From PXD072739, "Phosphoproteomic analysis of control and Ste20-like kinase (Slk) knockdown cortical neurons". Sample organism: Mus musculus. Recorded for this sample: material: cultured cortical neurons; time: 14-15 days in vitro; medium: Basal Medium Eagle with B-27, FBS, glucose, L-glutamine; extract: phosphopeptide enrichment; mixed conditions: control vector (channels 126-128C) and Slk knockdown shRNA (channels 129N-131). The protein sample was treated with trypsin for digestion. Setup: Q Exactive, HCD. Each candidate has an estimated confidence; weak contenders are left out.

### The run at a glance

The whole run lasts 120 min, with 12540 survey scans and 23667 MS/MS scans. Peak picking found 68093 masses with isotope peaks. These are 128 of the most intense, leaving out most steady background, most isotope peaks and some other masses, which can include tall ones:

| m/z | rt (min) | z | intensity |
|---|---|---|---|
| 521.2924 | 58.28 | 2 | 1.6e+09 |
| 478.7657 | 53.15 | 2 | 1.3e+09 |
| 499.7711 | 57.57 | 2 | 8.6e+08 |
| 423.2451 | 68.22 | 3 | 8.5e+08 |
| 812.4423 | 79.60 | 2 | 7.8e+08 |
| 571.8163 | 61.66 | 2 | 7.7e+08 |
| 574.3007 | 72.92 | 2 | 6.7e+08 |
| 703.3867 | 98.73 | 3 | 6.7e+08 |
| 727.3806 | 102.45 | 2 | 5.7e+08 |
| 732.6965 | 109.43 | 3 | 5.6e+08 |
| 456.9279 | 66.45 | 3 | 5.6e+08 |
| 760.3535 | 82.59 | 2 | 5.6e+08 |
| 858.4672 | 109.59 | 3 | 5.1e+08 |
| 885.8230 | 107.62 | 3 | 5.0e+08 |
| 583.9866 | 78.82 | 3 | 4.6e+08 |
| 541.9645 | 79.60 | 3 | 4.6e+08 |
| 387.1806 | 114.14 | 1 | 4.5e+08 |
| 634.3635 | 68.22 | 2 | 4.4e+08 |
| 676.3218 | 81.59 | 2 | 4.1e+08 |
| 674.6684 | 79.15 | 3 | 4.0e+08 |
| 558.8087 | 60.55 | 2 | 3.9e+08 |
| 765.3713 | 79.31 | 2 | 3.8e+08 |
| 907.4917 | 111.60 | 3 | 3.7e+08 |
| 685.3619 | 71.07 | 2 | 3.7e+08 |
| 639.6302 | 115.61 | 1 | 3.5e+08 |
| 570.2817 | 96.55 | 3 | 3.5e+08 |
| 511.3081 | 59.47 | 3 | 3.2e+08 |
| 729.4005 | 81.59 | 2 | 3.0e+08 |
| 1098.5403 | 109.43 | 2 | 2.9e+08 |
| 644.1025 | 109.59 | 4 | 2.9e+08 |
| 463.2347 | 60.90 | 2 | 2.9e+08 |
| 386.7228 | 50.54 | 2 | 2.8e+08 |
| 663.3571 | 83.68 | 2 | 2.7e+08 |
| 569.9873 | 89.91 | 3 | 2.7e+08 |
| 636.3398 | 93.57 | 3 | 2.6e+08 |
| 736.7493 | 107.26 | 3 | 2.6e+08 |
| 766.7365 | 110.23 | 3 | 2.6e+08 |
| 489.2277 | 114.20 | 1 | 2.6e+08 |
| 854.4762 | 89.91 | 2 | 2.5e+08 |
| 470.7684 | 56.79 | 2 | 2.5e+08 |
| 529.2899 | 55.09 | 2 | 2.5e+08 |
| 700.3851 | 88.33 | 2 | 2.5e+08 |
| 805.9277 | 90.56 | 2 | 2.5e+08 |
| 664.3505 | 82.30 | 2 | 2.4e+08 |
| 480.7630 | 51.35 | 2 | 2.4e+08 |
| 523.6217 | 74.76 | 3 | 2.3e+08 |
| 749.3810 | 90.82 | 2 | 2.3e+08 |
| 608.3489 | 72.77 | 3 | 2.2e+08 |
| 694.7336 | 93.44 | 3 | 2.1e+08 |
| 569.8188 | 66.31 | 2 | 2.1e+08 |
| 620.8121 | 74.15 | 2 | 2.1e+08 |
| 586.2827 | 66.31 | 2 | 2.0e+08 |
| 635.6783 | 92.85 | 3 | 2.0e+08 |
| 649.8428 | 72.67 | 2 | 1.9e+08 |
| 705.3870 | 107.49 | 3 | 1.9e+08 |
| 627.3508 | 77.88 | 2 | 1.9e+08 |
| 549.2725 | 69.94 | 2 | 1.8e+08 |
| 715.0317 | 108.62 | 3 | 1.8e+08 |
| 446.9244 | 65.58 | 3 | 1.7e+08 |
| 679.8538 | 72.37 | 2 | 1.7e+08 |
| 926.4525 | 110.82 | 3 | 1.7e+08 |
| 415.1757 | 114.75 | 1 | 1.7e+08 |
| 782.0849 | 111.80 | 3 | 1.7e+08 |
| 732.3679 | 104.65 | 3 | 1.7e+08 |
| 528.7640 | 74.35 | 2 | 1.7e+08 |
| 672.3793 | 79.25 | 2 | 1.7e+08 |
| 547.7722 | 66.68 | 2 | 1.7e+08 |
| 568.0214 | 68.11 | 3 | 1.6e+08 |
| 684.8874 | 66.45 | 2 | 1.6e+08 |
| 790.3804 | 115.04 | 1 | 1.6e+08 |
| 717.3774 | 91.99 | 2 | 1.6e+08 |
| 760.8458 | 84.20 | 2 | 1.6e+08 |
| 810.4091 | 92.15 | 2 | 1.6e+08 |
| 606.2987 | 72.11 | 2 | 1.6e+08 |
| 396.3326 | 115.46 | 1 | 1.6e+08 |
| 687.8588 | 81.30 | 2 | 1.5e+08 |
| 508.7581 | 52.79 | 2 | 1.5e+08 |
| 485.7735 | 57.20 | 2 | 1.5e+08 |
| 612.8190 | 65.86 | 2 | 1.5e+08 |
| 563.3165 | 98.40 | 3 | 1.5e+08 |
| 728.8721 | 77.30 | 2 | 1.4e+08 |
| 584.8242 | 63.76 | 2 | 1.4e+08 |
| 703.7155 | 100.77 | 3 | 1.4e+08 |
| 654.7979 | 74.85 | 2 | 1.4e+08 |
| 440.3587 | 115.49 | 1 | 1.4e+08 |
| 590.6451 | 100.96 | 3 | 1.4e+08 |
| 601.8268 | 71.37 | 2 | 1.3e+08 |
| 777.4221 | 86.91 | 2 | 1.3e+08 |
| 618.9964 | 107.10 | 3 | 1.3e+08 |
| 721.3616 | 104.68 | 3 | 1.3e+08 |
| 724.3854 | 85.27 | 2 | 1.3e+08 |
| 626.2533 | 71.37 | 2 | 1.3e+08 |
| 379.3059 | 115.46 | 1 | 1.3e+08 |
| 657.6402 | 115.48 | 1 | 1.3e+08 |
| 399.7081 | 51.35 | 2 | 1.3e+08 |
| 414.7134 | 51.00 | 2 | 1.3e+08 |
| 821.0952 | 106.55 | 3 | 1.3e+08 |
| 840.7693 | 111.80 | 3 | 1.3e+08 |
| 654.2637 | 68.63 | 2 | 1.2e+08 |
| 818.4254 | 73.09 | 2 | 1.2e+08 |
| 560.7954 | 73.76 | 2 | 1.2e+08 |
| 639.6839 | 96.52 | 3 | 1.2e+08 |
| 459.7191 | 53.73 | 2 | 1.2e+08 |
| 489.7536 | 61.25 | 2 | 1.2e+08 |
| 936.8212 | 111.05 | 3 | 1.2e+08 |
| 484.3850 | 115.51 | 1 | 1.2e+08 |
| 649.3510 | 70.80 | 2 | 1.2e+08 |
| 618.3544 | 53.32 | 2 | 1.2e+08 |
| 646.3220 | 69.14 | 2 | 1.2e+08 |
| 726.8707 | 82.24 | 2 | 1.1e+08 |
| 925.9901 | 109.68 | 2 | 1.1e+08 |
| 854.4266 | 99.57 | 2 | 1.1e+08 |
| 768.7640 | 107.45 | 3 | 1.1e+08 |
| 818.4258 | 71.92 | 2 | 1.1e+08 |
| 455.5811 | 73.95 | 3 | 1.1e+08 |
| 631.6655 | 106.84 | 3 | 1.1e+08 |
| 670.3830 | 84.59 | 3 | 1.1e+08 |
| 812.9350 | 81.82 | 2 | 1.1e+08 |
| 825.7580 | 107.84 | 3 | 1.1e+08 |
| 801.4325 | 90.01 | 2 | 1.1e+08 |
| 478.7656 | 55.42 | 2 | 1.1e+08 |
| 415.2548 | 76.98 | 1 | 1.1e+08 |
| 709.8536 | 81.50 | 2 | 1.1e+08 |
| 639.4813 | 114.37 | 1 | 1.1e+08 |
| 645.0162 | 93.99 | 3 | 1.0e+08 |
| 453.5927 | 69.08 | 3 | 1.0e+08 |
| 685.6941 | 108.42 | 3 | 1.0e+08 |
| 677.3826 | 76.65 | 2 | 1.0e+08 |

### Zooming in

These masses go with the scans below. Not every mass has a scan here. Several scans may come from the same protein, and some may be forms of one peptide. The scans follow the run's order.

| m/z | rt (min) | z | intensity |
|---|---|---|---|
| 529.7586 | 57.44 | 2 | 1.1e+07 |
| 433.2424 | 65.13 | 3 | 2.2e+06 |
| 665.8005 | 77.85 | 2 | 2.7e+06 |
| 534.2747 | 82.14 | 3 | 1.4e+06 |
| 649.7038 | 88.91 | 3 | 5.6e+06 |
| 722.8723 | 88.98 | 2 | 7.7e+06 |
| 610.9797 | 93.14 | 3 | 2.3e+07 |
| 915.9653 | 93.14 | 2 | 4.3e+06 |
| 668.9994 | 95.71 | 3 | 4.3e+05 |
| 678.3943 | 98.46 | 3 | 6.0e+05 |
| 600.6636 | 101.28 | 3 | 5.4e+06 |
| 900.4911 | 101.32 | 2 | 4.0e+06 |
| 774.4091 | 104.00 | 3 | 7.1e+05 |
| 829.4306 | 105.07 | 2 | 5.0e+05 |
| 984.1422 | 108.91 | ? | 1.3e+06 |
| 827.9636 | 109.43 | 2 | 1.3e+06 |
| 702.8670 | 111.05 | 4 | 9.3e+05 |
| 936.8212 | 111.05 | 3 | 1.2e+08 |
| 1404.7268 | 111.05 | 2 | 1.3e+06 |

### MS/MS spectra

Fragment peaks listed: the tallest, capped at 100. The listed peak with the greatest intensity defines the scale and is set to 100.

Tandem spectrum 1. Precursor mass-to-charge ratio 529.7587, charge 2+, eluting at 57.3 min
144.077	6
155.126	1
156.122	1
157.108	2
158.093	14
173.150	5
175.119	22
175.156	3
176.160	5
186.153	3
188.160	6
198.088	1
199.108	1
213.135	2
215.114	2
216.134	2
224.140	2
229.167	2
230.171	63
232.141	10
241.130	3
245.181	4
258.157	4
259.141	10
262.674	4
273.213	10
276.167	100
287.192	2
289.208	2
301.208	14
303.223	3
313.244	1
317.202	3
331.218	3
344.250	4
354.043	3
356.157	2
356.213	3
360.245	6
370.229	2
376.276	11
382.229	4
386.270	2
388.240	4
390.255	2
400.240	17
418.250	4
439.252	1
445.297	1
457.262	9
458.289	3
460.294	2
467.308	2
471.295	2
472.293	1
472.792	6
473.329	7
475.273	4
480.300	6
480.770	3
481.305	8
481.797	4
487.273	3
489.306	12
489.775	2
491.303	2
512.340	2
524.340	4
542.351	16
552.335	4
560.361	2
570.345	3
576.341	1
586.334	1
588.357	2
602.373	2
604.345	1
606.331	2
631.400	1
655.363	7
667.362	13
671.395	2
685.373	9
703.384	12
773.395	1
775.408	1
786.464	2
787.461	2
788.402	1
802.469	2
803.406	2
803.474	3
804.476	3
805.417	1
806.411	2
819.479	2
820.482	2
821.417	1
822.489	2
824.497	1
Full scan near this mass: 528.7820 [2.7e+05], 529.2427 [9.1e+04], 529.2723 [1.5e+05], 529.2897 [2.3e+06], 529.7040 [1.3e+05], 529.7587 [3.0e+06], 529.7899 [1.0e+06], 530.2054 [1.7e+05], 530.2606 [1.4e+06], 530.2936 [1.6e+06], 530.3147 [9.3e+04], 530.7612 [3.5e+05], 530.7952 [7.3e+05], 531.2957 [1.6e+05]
First choice: (tmt)-ASS(ph)LDTR [0.55]; (tmt)-ASSLDT(ph)R [0.40]
These differ only in where the modification sits.
Source protein: Voltage-dependent calcium channel beta subunit-associated regulatory protein (Cbarp, Q66L44)
Interpreted peaks (best match): 175.119 y1; 276.167 y2; 301.208 b1; 388.240 b2; 157.108 y1-18; 158.093 y1-17; 258.157 y2-18; 259.141 y2-17; 370.229 b2-18; 457.262 b3-98; 570.345 b4-98; 685.373 b5-98; 273.213 a1; 360.245 a2; 480.770 p-98^2; 230.171 intact tag

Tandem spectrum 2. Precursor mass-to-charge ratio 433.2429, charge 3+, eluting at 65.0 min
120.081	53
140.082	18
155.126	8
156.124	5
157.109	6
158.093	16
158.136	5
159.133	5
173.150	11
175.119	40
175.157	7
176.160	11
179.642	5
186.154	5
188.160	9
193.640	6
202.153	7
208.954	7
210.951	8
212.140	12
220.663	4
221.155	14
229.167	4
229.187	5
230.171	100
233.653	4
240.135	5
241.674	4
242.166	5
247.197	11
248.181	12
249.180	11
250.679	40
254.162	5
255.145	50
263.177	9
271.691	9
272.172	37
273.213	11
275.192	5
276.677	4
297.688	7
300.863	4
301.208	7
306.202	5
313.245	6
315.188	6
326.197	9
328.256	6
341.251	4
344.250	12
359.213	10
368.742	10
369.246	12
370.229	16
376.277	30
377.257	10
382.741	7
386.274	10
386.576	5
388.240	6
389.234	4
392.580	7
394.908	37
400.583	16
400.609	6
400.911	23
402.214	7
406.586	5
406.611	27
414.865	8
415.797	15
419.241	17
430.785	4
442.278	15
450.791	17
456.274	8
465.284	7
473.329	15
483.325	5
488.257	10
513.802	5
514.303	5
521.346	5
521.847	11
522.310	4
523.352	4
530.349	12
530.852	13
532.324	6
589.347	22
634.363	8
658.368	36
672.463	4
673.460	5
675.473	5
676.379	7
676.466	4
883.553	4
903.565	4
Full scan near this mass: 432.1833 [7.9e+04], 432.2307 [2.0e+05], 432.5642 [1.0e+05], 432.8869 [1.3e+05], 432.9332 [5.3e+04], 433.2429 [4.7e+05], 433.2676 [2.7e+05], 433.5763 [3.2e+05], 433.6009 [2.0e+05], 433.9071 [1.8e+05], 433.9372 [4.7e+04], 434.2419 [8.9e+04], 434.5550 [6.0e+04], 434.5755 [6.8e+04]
First choice: (tmt)-RRS(ph)GLFPR [0.99]
Source protein: Rap1 GTPase-activating protein 2 (Rap1gap2, Q5SVL6)
Interpreted peaks: 175.119 y1; 272.172 y2; 419.241 y3; 532.324 y4; 589.347 y5; 386.274 b1; 193.640 b1^2; 271.691 b2^2; 157.109 y1-18; 158.093 y1-17; 254.162 y2-18; 255.145 y2-17; 402.214 y3-17; 658.368 y6-98; 263.177 b2-17^2; 306.202 b3-98^2; 400.583 p-98^3; 120.081 imm F; 230.171 intact tag

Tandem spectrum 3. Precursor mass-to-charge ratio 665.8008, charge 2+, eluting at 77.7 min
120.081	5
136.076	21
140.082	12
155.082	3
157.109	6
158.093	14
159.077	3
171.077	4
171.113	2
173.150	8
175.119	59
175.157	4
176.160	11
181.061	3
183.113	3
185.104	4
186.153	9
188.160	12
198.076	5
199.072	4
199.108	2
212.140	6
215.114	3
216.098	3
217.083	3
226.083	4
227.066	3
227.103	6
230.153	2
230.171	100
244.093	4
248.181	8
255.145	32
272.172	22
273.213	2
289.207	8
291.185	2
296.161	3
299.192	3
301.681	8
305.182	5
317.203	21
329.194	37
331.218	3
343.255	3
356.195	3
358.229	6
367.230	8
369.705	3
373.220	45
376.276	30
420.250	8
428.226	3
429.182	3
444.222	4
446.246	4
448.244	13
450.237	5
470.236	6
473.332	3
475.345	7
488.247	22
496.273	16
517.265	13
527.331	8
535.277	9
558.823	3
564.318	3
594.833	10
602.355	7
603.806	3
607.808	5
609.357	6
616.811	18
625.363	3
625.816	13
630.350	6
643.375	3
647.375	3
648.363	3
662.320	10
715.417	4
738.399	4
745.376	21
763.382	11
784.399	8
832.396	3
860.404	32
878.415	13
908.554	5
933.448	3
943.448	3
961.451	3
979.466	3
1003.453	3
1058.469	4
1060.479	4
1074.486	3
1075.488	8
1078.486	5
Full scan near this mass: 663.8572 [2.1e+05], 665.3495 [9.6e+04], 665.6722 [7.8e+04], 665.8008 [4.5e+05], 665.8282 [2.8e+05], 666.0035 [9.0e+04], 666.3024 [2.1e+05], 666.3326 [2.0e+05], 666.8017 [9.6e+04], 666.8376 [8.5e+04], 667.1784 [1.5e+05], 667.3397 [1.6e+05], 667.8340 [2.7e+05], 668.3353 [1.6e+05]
First choice: (tmt)-SMS(ph)IDDTPR [0.99]
Source protein: Dedicator of cytokinesis protein 7 (Dock7, Q8R1A4)
Interpreted peaks: 175.119 y1; 272.172 y2; 373.220 y3; 488.247 y4; 317.203 b1; 448.244 b2; 157.109 y1-18; 158.093 y1-17; 255.145 y2-17; 356.195 y3-17; 470.236 y4-18; 517.265 b3-98; 630.350 b4-98; 745.376 b5-98; 860.404 b6-98; 961.451 b7-98; 289.207 a1; 420.250 a2; 616.811 p-98^2; 230.171 intact tag

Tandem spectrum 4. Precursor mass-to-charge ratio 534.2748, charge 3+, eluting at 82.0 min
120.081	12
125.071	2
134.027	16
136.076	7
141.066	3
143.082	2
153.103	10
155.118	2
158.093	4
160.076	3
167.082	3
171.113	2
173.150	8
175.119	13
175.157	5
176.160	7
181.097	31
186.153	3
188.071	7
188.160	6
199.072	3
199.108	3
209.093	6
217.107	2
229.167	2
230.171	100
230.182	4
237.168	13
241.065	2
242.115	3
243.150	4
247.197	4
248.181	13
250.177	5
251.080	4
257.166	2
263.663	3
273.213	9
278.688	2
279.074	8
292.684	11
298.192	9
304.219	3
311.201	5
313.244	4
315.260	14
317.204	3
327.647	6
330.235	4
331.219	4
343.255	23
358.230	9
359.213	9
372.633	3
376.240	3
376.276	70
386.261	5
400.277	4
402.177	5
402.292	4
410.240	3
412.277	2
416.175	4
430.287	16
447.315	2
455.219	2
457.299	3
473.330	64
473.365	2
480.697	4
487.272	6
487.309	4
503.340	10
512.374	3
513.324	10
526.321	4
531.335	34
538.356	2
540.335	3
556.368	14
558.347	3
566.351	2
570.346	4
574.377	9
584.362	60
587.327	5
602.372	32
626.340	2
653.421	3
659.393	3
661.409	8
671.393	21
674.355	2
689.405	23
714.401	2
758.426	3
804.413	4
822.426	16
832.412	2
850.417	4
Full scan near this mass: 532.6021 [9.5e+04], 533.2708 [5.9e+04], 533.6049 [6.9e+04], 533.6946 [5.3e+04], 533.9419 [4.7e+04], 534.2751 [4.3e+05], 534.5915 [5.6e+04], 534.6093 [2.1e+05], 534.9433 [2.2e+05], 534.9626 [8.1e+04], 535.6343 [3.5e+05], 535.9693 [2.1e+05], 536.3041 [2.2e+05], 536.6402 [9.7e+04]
First choice: unidentified

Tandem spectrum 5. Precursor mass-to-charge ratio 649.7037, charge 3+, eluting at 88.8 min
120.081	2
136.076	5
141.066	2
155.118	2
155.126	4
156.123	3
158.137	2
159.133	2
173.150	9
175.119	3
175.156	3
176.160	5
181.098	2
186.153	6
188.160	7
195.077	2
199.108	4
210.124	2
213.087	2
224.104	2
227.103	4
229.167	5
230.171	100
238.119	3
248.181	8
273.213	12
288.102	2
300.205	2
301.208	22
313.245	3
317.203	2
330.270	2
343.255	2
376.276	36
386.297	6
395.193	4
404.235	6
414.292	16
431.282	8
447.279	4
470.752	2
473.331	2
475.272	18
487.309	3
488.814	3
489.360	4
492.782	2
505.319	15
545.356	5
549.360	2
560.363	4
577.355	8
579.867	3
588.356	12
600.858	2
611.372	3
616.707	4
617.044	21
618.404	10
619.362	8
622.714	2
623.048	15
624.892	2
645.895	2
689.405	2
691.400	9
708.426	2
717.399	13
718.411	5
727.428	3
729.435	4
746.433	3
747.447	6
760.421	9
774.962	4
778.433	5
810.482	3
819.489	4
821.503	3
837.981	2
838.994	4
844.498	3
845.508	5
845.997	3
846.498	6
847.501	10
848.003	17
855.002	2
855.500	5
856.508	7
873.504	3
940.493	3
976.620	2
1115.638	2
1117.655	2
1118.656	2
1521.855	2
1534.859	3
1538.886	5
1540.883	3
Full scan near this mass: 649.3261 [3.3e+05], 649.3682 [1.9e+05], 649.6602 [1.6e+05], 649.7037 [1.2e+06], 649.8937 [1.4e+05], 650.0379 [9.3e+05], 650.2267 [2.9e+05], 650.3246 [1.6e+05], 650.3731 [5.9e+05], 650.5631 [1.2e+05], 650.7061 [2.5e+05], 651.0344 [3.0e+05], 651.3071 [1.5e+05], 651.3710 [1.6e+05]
First choice: (tmt)-ALYNS(ph)IK(tmt)NEK(tmt) [0.99]
Source protein: PH and SEC7 domain-containing protein 3 (Psd3, Q2PFD7)
Interpreted peaks: 376.276 y1; 505.319 y2; 619.362 y3; 976.620 y4; 488.814 y4^2; 545.356 y5^2; 301.208 b1; 414.292 b2; 577.355 b3; 691.400 b4; 487.309 y2-18; 579.867 y6-98^2; 774.962 y9-98^2; 760.421 b5-98; 873.504 b6-98; 273.213 a1; 386.297 a2; 549.360 a3; 617.044 p-98^3; 136.076 imm Y; 230.171 intact tag

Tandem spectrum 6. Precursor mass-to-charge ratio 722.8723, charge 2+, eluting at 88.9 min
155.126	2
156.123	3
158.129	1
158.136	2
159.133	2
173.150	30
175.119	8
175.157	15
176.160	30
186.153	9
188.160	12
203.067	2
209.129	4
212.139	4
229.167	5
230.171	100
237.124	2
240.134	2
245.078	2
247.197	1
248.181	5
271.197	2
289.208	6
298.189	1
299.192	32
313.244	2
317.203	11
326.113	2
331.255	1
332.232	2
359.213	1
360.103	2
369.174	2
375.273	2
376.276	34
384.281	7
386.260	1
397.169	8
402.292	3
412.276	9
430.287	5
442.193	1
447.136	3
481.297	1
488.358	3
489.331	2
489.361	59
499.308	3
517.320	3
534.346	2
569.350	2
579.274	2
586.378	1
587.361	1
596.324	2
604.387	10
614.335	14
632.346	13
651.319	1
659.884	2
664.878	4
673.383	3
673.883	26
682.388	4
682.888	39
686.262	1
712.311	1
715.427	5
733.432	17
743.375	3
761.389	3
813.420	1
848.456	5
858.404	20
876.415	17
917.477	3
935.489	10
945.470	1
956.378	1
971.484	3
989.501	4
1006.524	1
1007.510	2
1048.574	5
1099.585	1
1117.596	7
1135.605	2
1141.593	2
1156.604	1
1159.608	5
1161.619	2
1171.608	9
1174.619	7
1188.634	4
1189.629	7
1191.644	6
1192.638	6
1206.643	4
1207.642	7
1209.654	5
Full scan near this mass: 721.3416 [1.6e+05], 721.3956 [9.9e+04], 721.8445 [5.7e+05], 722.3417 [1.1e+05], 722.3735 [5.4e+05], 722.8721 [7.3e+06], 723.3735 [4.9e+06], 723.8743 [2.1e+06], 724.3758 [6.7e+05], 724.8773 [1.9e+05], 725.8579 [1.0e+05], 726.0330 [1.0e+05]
First choice: (tmt)-S(ph)LSDEDLK(tmt) [0.99]
Source protein: PH and SEC7 domain-containing protein 3 (Psd3, Q2PFD7)
Interpreted peaks: 376.276 y1; 489.361 y2; 604.387 y3; 733.432 y4; 848.456 y5; 935.489 y6; 1048.574 y7; 397.169 b1; 712.311 b4; 956.378 b6; 586.378 y3-18; 587.361 y3-17; 715.427 y4-18; 917.477 y6-18; 412.276 b2-98; 499.308 b3-98; 579.274 b3-18; 614.335 b4-98; 743.375 b5-98; 858.404 b6-98; 971.484 b7-98; 369.174 a1; 673.883 p-98^2; 360.103 internal DED; 447.136 internal SDED; 230.171 intact tag

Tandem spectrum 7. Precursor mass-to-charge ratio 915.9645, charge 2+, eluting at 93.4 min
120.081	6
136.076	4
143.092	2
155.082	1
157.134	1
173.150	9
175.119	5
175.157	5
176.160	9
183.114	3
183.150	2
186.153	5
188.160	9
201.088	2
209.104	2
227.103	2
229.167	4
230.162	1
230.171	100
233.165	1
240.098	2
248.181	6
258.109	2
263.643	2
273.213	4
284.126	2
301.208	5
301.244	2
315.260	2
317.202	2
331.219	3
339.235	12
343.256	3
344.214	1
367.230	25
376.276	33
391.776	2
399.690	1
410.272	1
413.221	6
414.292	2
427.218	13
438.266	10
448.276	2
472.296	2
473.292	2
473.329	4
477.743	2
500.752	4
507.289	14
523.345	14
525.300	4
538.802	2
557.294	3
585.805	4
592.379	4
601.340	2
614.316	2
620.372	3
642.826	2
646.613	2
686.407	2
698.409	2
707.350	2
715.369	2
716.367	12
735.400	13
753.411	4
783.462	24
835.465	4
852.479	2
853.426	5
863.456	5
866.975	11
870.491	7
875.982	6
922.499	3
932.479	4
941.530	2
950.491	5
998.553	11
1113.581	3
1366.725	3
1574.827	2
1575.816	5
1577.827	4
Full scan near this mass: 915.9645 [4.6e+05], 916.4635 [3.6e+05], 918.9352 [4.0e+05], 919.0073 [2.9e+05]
First choice: (tmt)-HAS(ph)LDGASPYFK(tmt) [0.99]
Source protein: Voltage-dependent calcium channel beta subunit-associated regulatory protein (Cbarp, Q66L44)
Interpreted peaks: 376.276 y1; 523.345 y2; 686.407 y3; 783.462 y4; 870.491 y5; 941.530 y6; 998.553 y7; 1113.581 y8; 557.294 y8^2; 367.230 b1; 438.266 b2; 852.479 y5-18; 1366.725 y11-98; 507.289 b3-98; 620.372 b4-98; 735.400 b5-98; 863.456 b7-98; 950.491 b8-98; 339.235 a1; 410.272 a2; 866.975 p-98^2; 120.081 imm F; 136.076 imm Y; 230.171 intact tag

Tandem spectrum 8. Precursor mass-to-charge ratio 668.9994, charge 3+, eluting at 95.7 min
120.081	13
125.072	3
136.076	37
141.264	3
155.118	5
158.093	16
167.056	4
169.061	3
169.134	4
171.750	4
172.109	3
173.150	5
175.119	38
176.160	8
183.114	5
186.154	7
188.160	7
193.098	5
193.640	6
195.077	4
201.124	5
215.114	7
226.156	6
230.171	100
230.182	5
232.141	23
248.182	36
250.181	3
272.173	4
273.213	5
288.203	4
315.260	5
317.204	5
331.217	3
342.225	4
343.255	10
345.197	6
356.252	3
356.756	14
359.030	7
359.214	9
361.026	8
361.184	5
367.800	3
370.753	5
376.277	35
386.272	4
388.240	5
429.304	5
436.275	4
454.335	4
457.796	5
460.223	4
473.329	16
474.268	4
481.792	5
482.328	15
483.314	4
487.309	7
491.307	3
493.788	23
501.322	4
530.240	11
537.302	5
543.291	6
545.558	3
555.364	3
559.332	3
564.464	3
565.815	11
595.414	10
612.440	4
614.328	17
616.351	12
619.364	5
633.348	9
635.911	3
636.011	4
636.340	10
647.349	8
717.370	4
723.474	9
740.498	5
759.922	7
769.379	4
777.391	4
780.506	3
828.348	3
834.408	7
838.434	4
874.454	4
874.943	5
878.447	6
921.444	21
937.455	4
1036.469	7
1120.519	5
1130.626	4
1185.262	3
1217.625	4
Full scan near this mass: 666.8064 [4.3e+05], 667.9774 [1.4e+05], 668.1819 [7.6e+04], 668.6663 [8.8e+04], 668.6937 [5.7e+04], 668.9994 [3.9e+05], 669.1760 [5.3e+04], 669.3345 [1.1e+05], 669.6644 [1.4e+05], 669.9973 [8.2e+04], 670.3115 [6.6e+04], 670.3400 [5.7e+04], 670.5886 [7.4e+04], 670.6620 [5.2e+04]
First choice: (tmt)-RLLQMDSGYAS(ph)IEGR [0.99]
Source protein: Voltage-dependent calcium channel beta subunit-associated regulatory protein (Cbarp, Q66L44)
Interpreted peaks: 175.119 y1; 232.141 y2; 361.184 y3; 474.268 y4; 386.272 b1; 193.640 b1^2; 250.181 b2^2; 612.440 b3; 740.498 b4; 370.753 b4^2; 436.275 b5^2; 493.788 b6^2; 537.302 b7^2; 1130.626 b8; 565.815 b8^2; 647.349 b9^2; 158.093 y1-17; 215.114 y2-17; 543.291 y5-98; 614.328 y6-98; 777.391 y7-98; 834.408 y8-98; 921.444 y9-98; 1036.469 y10-98; 482.328 b2-17; 595.414 b3-17; 723.474 b4-17; 717.370 b11-98^2; 838.434 b13-98^2; 636.340 p-98^3; 136.076 imm Y; 230.171 intact tag

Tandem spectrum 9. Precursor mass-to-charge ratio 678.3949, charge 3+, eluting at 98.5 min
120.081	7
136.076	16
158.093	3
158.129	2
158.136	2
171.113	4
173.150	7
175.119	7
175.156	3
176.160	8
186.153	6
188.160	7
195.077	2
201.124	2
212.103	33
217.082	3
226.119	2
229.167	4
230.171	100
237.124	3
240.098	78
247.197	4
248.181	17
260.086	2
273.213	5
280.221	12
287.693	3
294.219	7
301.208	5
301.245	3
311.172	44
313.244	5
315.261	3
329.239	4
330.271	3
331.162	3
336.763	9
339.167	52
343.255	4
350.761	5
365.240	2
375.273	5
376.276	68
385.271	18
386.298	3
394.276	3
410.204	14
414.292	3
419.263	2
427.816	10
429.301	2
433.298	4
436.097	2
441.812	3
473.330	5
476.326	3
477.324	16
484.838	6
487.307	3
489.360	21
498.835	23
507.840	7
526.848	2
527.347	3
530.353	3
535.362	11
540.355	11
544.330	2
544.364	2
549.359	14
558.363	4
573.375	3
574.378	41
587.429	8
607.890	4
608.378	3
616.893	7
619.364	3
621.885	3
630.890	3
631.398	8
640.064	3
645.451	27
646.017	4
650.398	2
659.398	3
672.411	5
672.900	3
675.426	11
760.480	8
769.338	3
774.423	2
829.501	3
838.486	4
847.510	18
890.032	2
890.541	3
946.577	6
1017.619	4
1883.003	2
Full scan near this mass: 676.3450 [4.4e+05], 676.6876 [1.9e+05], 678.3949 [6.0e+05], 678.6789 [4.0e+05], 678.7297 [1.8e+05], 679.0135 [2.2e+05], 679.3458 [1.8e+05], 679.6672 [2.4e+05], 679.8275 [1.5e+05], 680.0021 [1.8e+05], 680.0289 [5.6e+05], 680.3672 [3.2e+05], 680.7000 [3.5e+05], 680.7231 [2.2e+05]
First choice: (tmt)-K(tmt)IS(ph)LNTYTPTK(tmt) [0.98]
Source protein: Inositol hexakisphosphate and diphosphoinositol-pentakisphosphate kinase 2 (Ppip5k2, Q6ZQB6)
Interpreted peaks: 376.276 y1; 477.324 y2; 574.378 y3; 287.693 y3^2; 675.426 y4; 838.486 y5; 587.429 b1; 294.219 b1^2; 350.761 b2^2; 385.271 b3-98^2; 441.812 b4-98^2; 498.835 b5-98^2; 549.359 b6-98^2; 630.890 b7-98^2; 136.076 imm Y; 230.171 intact tag

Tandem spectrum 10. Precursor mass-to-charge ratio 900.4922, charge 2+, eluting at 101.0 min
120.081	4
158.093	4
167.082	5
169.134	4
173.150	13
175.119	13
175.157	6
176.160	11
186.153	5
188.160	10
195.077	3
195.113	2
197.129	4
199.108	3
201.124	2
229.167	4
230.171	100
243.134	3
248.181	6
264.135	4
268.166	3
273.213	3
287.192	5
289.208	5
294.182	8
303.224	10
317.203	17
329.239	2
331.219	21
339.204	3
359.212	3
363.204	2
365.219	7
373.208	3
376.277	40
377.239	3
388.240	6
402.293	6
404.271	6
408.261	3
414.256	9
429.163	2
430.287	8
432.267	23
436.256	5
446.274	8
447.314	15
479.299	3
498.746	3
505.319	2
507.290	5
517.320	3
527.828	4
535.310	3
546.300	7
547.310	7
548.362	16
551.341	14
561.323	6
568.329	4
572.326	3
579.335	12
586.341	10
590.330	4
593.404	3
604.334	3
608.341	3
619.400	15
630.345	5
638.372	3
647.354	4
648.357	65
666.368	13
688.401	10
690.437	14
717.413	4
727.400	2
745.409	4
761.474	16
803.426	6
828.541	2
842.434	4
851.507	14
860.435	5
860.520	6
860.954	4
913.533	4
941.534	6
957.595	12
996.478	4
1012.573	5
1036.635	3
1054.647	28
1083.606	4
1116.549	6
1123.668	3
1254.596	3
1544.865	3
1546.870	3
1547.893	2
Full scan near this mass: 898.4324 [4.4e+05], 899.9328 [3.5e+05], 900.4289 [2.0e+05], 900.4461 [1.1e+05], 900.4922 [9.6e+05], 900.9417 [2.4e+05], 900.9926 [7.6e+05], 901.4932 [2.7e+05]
First choice: (tmt)-TTFS(ph)PPVAAATAK(tmt) [0.99]
Source protein: Rap1 GTPase-activating protein 2 (Rap1gap2, Q5SVL6)
Interpreted peaks: 376.277 y1; 447.314 y2; 548.362 y3; 619.400 y4; 690.437 y5; 761.474 y6; 957.595 y8; 479.299 y8^2; 1054.647 y9; 527.828 y9^2; 331.219 b1; 432.267 b2; 579.335 b3; 430.287 y2-17; 1036.635 y9-18; 1123.668 y10-98; 414.256 b2-18; 561.323 b3-18; 648.357 b4-98; 745.409 b5-98; 941.534 b7-98; 1012.573 b8-98; 1083.606 b9-98; 303.224 a1; 404.271 a2; 551.341 a3; 851.507 p-98^2; 169.134 internal PV-28; 195.113 internal PP; 197.129 internal PV; 268.166 internal PVA; 294.182 internal PPV; 339.204 internal PVAA; 365.219 internal PPVA; 436.256 internal PPVAA; 507.290 internal PPVAAA; 120.081 imm F; 230.171 intact tag

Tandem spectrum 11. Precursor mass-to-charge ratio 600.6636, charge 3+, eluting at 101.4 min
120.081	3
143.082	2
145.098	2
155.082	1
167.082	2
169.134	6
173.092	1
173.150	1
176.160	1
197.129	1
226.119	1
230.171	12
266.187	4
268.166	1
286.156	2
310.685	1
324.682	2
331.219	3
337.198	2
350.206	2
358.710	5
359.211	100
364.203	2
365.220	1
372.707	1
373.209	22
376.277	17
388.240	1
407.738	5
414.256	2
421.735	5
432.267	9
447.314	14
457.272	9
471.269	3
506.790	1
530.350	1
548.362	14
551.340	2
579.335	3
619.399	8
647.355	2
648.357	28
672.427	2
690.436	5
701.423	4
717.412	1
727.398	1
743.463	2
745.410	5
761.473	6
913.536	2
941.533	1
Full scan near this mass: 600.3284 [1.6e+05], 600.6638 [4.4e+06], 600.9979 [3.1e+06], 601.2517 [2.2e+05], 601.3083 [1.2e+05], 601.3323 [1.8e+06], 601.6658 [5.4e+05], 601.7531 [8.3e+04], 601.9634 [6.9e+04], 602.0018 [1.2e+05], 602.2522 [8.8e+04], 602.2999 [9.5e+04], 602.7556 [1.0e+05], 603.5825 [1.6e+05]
The same neutral mass as scan 10, at another charge and at about the same time. Shared peaks include scan 10's b2, b3, y1, y2, y3, y4, y5 and y6.
First choice: (tmt)-TTFS(ph)PPVAAATAK(tmt) [0.99]
Source protein: Rap1 GTPase-activating protein 2 (Rap1gap2, Q5SVL6)
Interpreted peaks: 376.277 y1; 447.314 y2; 548.362 y3; 619.399 y4; 690.436 y5; 761.473 y6; 331.219 b1; 432.267 b2; 579.335 b3; 530.350 y3-18; 672.427 y5-18; 743.463 y6-18; 414.256 b2-18; 648.357 b4-98; 745.410 b5-98; 941.533 b7-98; 551.340 a3; 268.166 internal PVA; 365.220 internal PPVA; 120.081 imm F; 230.171 intact tag

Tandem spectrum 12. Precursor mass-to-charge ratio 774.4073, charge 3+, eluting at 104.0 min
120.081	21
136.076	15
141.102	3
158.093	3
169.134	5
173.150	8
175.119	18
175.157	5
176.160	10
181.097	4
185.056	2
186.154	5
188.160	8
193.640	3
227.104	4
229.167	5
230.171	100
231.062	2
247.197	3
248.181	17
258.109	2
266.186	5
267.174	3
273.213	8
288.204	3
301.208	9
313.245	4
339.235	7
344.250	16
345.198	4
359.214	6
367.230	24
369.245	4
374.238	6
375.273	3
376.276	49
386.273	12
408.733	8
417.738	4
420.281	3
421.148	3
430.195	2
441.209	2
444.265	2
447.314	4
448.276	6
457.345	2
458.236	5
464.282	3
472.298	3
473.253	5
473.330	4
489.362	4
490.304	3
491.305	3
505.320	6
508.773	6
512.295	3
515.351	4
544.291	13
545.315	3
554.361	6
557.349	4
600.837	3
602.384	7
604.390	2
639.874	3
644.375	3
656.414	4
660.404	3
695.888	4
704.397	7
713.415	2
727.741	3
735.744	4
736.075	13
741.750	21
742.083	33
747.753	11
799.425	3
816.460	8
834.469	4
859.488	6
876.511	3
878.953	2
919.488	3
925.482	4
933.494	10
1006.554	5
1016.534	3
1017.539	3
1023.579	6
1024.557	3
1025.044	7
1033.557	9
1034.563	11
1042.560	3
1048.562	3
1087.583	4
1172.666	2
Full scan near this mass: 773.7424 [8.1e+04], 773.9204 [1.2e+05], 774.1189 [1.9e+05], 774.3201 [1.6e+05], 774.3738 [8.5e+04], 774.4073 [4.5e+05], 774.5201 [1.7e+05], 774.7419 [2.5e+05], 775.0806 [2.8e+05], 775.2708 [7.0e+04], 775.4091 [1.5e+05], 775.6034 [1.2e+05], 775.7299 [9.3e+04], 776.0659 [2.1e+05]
First choice: (tmt)-RVS(ph)FN(deam)EAALFEQSRK(tmt) [0.90]
Source protein: Voltage-dependent calcium channel beta subunit-associated regulatory protein (Cbarp, Q66L44)
Interpreted peaks: 376.276 y1; 374.238 y4^2; 876.511 y5; 1023.579 y6; 512.295 y6^2; 639.874 y9^2; 704.397 y10^2; 386.273 b1; 193.640 b1^2; 515.351 y2-17; 602.384 y3-17; 301.208 y3-18^2; 859.488 y5-17; 1006.554 y6-17; 695.888 y10-17^2; 919.488 y14-98^2; 554.361 b3-98; 816.460 b5-98; 408.733 b5-98^2; 473.253 b6-98^2; 1016.534 b7-98; 508.773 b7-98^2; 1087.583 b8-98; 544.291 b8-98^2; 600.837 b9-98^2; 457.345 a2; 741.750 p-98^3; 120.081 imm F; 230.171 intact tag; 742.083 p-98^3 M+1; 1017.539 b7-98 M+1

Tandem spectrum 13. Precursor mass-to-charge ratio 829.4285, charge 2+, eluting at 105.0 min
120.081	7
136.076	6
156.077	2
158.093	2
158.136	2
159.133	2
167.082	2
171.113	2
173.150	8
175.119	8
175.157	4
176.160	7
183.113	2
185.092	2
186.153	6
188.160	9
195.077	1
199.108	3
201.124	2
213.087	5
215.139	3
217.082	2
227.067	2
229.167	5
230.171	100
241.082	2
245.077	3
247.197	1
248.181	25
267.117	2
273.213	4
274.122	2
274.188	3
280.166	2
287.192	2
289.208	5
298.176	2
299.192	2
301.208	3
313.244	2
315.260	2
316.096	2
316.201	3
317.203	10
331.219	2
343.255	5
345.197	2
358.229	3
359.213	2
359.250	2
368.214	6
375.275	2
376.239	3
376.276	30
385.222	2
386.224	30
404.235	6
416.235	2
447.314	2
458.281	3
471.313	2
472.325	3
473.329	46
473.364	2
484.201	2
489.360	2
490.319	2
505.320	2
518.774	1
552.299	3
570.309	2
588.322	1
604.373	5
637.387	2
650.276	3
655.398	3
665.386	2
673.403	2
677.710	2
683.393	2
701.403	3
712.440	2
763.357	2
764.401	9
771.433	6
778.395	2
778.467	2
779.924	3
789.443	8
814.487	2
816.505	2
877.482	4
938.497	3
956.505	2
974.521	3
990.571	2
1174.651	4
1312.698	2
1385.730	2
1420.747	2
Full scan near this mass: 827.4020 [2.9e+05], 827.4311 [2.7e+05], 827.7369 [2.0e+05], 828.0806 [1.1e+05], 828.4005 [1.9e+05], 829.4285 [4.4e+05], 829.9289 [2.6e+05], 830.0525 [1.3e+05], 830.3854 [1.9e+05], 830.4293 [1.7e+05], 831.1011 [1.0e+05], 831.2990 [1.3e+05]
First choice: (tmt)-SS(ph)PSIIC(cam)MPK(tmt) [0.98]
Source protein: CCR4-NOT transcription complex subunit 2 (Cnot2, Q8C5L3)
Interpreted peaks: 376.276 y1; 473.329 y2; 604.373 y3; 764.401 y4; 877.482 y5; 990.571 y6; 1174.651 y8; 317.203 b1; 484.201 b2; 359.250 y1-17; 386.224 b2-98; 570.309 b4-98; 650.276 b4-18; 683.393 b5-98; 763.357 b5-18; 956.505 b7-98; 289.208 a1; 280.166 internal PSI-18; 298.176 internal PSI; 230.171 intact tag

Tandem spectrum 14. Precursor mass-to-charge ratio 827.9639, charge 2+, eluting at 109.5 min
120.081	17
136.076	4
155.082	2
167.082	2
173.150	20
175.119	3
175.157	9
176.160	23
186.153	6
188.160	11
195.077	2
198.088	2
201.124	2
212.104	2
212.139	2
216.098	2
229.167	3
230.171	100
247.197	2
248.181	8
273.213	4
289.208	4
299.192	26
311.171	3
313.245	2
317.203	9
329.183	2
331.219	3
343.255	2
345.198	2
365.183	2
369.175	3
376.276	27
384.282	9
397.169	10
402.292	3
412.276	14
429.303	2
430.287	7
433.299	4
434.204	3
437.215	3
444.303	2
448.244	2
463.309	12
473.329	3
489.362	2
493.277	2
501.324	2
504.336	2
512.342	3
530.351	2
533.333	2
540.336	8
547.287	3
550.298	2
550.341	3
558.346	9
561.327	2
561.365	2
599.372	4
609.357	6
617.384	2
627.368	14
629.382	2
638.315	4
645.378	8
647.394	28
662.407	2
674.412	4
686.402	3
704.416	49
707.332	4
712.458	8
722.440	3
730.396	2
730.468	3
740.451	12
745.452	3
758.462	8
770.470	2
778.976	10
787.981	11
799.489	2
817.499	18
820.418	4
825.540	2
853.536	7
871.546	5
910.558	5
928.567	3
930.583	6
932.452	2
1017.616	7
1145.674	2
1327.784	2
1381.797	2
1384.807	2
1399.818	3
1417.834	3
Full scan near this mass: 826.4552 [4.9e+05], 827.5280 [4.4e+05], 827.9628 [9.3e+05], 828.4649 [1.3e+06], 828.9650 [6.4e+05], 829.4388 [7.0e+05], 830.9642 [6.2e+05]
First choice: (tmt)-S(ph)LQSLLGPSSK(tmt) [0.99]
Source protein: Coronin-7 (Coro7, Q9D2V7)
Interpreted peaks: 376.276 y1; 463.309 y2; 550.341 y3; 647.394 y4; 704.416 y5; 817.499 y6; 930.583 y7; 1017.616 y8; 1145.674 y9; 397.169 b1; 638.315 b3; 629.382 y4-18; 686.402 y5-18; 799.489 y6-18; 412.276 b2-98; 540.336 b3-98; 627.368 b4-98; 707.332 b4-18; 740.451 b5-98; 820.418 b5-18; 853.536 b6-98; 910.558 b7-98; 369.175 a1; 778.976 p-98^2; 311.171 internal LQS-18; 329.183 internal LQS; 230.171 intact tag

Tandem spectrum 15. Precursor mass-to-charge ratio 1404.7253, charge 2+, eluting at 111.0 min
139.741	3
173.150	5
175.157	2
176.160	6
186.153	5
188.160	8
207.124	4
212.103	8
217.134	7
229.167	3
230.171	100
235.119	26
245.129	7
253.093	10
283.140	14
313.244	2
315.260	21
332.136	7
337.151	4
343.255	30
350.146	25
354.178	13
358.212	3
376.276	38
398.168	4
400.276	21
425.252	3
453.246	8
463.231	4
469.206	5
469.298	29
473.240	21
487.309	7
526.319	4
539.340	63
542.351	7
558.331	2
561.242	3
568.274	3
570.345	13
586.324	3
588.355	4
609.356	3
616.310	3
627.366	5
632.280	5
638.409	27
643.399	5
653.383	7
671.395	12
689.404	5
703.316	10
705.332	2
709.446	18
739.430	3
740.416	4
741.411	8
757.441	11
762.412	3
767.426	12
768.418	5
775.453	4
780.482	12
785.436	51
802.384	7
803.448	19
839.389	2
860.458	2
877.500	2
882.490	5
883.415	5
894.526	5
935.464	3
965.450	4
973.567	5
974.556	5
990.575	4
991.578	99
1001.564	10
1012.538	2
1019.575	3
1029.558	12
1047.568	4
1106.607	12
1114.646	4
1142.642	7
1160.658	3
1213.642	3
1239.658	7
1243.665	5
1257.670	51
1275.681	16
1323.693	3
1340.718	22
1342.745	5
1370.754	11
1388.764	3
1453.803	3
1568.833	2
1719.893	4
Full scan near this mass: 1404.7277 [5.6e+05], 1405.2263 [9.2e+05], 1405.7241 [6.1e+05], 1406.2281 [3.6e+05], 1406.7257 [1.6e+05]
First choice: (tmt)-IGSTT(ph)NPFLDIPHDPNAAVYK(tmt) [0.95]
Source protein: PH and SEC7 domain-containing protein 3 (Psd3, Q2PFD7)
Interpreted peaks: 376.276 y1; 539.340 y2; 638.409 y3; 709.446 y4; 780.482 y5; 894.526 y6; 991.578 y7; 1106.607 y8; 1243.665 y9; 1340.718 y10; 1453.803 y11; 1568.833 y12; 343.255 b1; 400.276 b2; 487.309 b3; 588.355 b4; 883.415 b6; 877.500 y6-17; 974.556 y7-17; 1323.693 y10-17; 469.298 b3-18; 570.345 b4-18; 671.395 b5-98; 785.436 b6-98; 882.490 b7-98; 1029.558 b8-98; 1142.642 b9-98; 1257.670 b10-98; 1370.754 b11-98; 1719.893 b14-98; 860.458 b14-98^2; 315.260 a1; 207.124 internal PH-28; 212.103 internal NP; 217.134 internal PF-28; 235.119 internal PH; 245.129 internal PF; 253.093 internal HD; 283.140 internal PNA; 350.146 internal PHD; 354.178 internal PNAA; 358.212 internal PFL; 398.168 internal DPNA; 453.246 internal PNAAV; 463.231 internal DIPH; 473.240 internal PFLD; 561.242 internal PHDPN; 586.324 internal PFLDI; 616.310 internal PNAAVY; 632.280 internal PHDPNA; 230.171 intact tag

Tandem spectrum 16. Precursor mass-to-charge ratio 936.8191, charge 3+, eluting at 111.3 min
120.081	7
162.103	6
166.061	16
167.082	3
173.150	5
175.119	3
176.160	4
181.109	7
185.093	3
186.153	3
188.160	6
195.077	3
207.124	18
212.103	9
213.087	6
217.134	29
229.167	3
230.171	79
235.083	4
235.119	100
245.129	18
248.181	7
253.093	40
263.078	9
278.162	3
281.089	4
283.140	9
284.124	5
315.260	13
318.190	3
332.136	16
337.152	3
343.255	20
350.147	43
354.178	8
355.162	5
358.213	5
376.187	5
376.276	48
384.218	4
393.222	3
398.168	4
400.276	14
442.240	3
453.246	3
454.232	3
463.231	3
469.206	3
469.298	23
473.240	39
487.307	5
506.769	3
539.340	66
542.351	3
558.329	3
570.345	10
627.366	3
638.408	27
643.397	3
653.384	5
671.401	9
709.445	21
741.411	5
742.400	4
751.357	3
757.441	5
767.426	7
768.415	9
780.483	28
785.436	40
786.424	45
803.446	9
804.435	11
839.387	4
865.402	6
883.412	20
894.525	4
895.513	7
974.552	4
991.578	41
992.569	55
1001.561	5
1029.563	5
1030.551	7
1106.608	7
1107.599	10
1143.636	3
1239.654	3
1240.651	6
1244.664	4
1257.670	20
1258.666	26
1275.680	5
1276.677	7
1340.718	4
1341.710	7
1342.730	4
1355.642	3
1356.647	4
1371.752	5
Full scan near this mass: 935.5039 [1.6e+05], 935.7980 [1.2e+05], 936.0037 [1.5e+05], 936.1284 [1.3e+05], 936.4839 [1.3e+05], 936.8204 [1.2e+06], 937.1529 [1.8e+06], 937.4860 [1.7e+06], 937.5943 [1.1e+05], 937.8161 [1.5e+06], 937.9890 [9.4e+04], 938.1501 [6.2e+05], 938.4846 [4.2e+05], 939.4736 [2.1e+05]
Same neutral mass as scan 15, at another charge and at about the same time. A modification may sit on another residue here, which would move the fragments between the two sites. Recurring here: scan 15's y2, y3, y4, y5, y6, y7, y8 and y10.
First choice: (tmt)-IGST(ph)TNPFLDIPHDPNAAVYK(tmt) [0.60]; (tmt)-IGS(ph)TTNPFLDIPHDPNAAVYK(tmt) [0.20]; (tmt)-IGSTT(ph)NPFLDIPHDPNAAVYK(tmt) [0.15]
These differ only in where the modification sits.
Source protein: PH and SEC7 domain-containing protein 3 (Psd3, Q2PFD7)
Interpreted peaks (best match): 376.276 y1; 539.340 y2; 638.408 y3; 709.445 y4; 780.483 y5; 894.525 y6; 991.578 y7; 1106.608 y8; 1340.718 y10; 343.255 b1; 400.276 b2; 487.307 b3; 883.412 b6; 1355.642 b10; 974.552 y7-17; 469.298 b3-18; 570.345 b4-98; 751.357 b5-18; 785.436 b6-98; 865.402 b6-18; 1029.563 b8-98; 1257.670 b10-98; 315.260 a1; 283.140 internal PNA; 350.147 internal PHD; 354.178 internal PNAA; 358.213 internal PFL; 376.187 internal FLD; 398.168 internal DPNA; 453.246 internal PNAAV; 463.231 internal DIPH; 473.240 internal PFLD; 120.081 imm F; 230.171 intact tag; 1258.666 b10-98 M+1; 1356.647 b10 M+1

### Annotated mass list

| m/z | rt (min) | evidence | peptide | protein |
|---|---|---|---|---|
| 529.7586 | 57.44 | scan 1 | (tmt)-ASS(ph)LDTR (site uncertain) | Cbarp |
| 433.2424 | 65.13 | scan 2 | (tmt)-RRS(ph)GLFPR | Rap1gap2 |
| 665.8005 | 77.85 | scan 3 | (tmt)-SMS(ph)IDDTPR | Dock7 |
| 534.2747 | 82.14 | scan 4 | unassigned | - |
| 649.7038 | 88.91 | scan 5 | (tmt)-ALYNS(ph)IK(tmt)NEK(tmt) | Psd3 |
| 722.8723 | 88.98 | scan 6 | (tmt)-S(ph)LSDEDLK(tmt) | Psd3 |
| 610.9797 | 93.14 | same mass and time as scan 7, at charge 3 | (tmt)-HAS(ph)LDGASPYFK(tmt) | Cbarp |
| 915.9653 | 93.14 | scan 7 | (tmt)-HAS(ph)LDGASPYFK(tmt) | Cbarp |
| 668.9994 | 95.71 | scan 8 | (tmt)-RLLQMDSGYAS(ph)IEGR | Cbarp |
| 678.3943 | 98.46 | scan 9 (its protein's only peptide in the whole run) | (tmt)-K(tmt)IS(ph)LNTYTPTK(tmt) | Ppip5k2 (rests on one peptide) |
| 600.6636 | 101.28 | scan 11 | (tmt)-TTFS(ph)PPVAAATAK(tmt) | Rap1gap2 |
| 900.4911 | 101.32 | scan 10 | (tmt)-TTFS(ph)PPVAAATAK(tmt) | Rap1gap2 |
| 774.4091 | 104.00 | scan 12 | (tmt)-RVS(ph)FN(deam)EAALFEQSRK(tmt) | Cbarp |
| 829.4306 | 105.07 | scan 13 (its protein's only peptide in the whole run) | (tmt)-SS(ph)PSIIC(cam)MPK(tmt) | Cnot2 (rests on one peptide) |
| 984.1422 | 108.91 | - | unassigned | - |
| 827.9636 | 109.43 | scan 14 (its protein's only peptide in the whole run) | (tmt)-S(ph)LQSLLGPSSK(tmt) | Coro7 (rests on one peptide) |
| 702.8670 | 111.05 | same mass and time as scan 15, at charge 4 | (tmt)-IGSTT(ph)NPFLDIPHDPNAAVYK(tmt) | Psd3 |
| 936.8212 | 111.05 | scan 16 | (tmt)-IGST(ph)TNPFLDIPHDPNAAVYK(tmt) (site uncertain) | Psd3 |
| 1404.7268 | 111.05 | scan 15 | (tmt)-IGSTT(ph)NPFLDIPHDPNAAVYK(tmt) | Psd3 |

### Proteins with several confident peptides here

- Scans 1, 7, 8 and 12: 4 peptides of Voltage-dependent calcium channel beta subunit-associated regulatory protein (Cbarp, Q66L44). These scans cover residues 127-141, 288-299, 311-317 and 491-505 of its 698 residues.
- Scans 2, 10 and 11: 2 peptides of Rap1 GTPase-activating protein 2 (Rap1gap2, Q5SVL6). These scans cover residues 522-534 and 543-550 of its 712 residues.
- Scans 5, 6, 15 and 16: 3 peptides of PH and SEC7 domain-containing protein 3 (Psd3, Q2PFD7). These scans cover residues 715-724, 757-777 and 825-832 of its 1037 residues.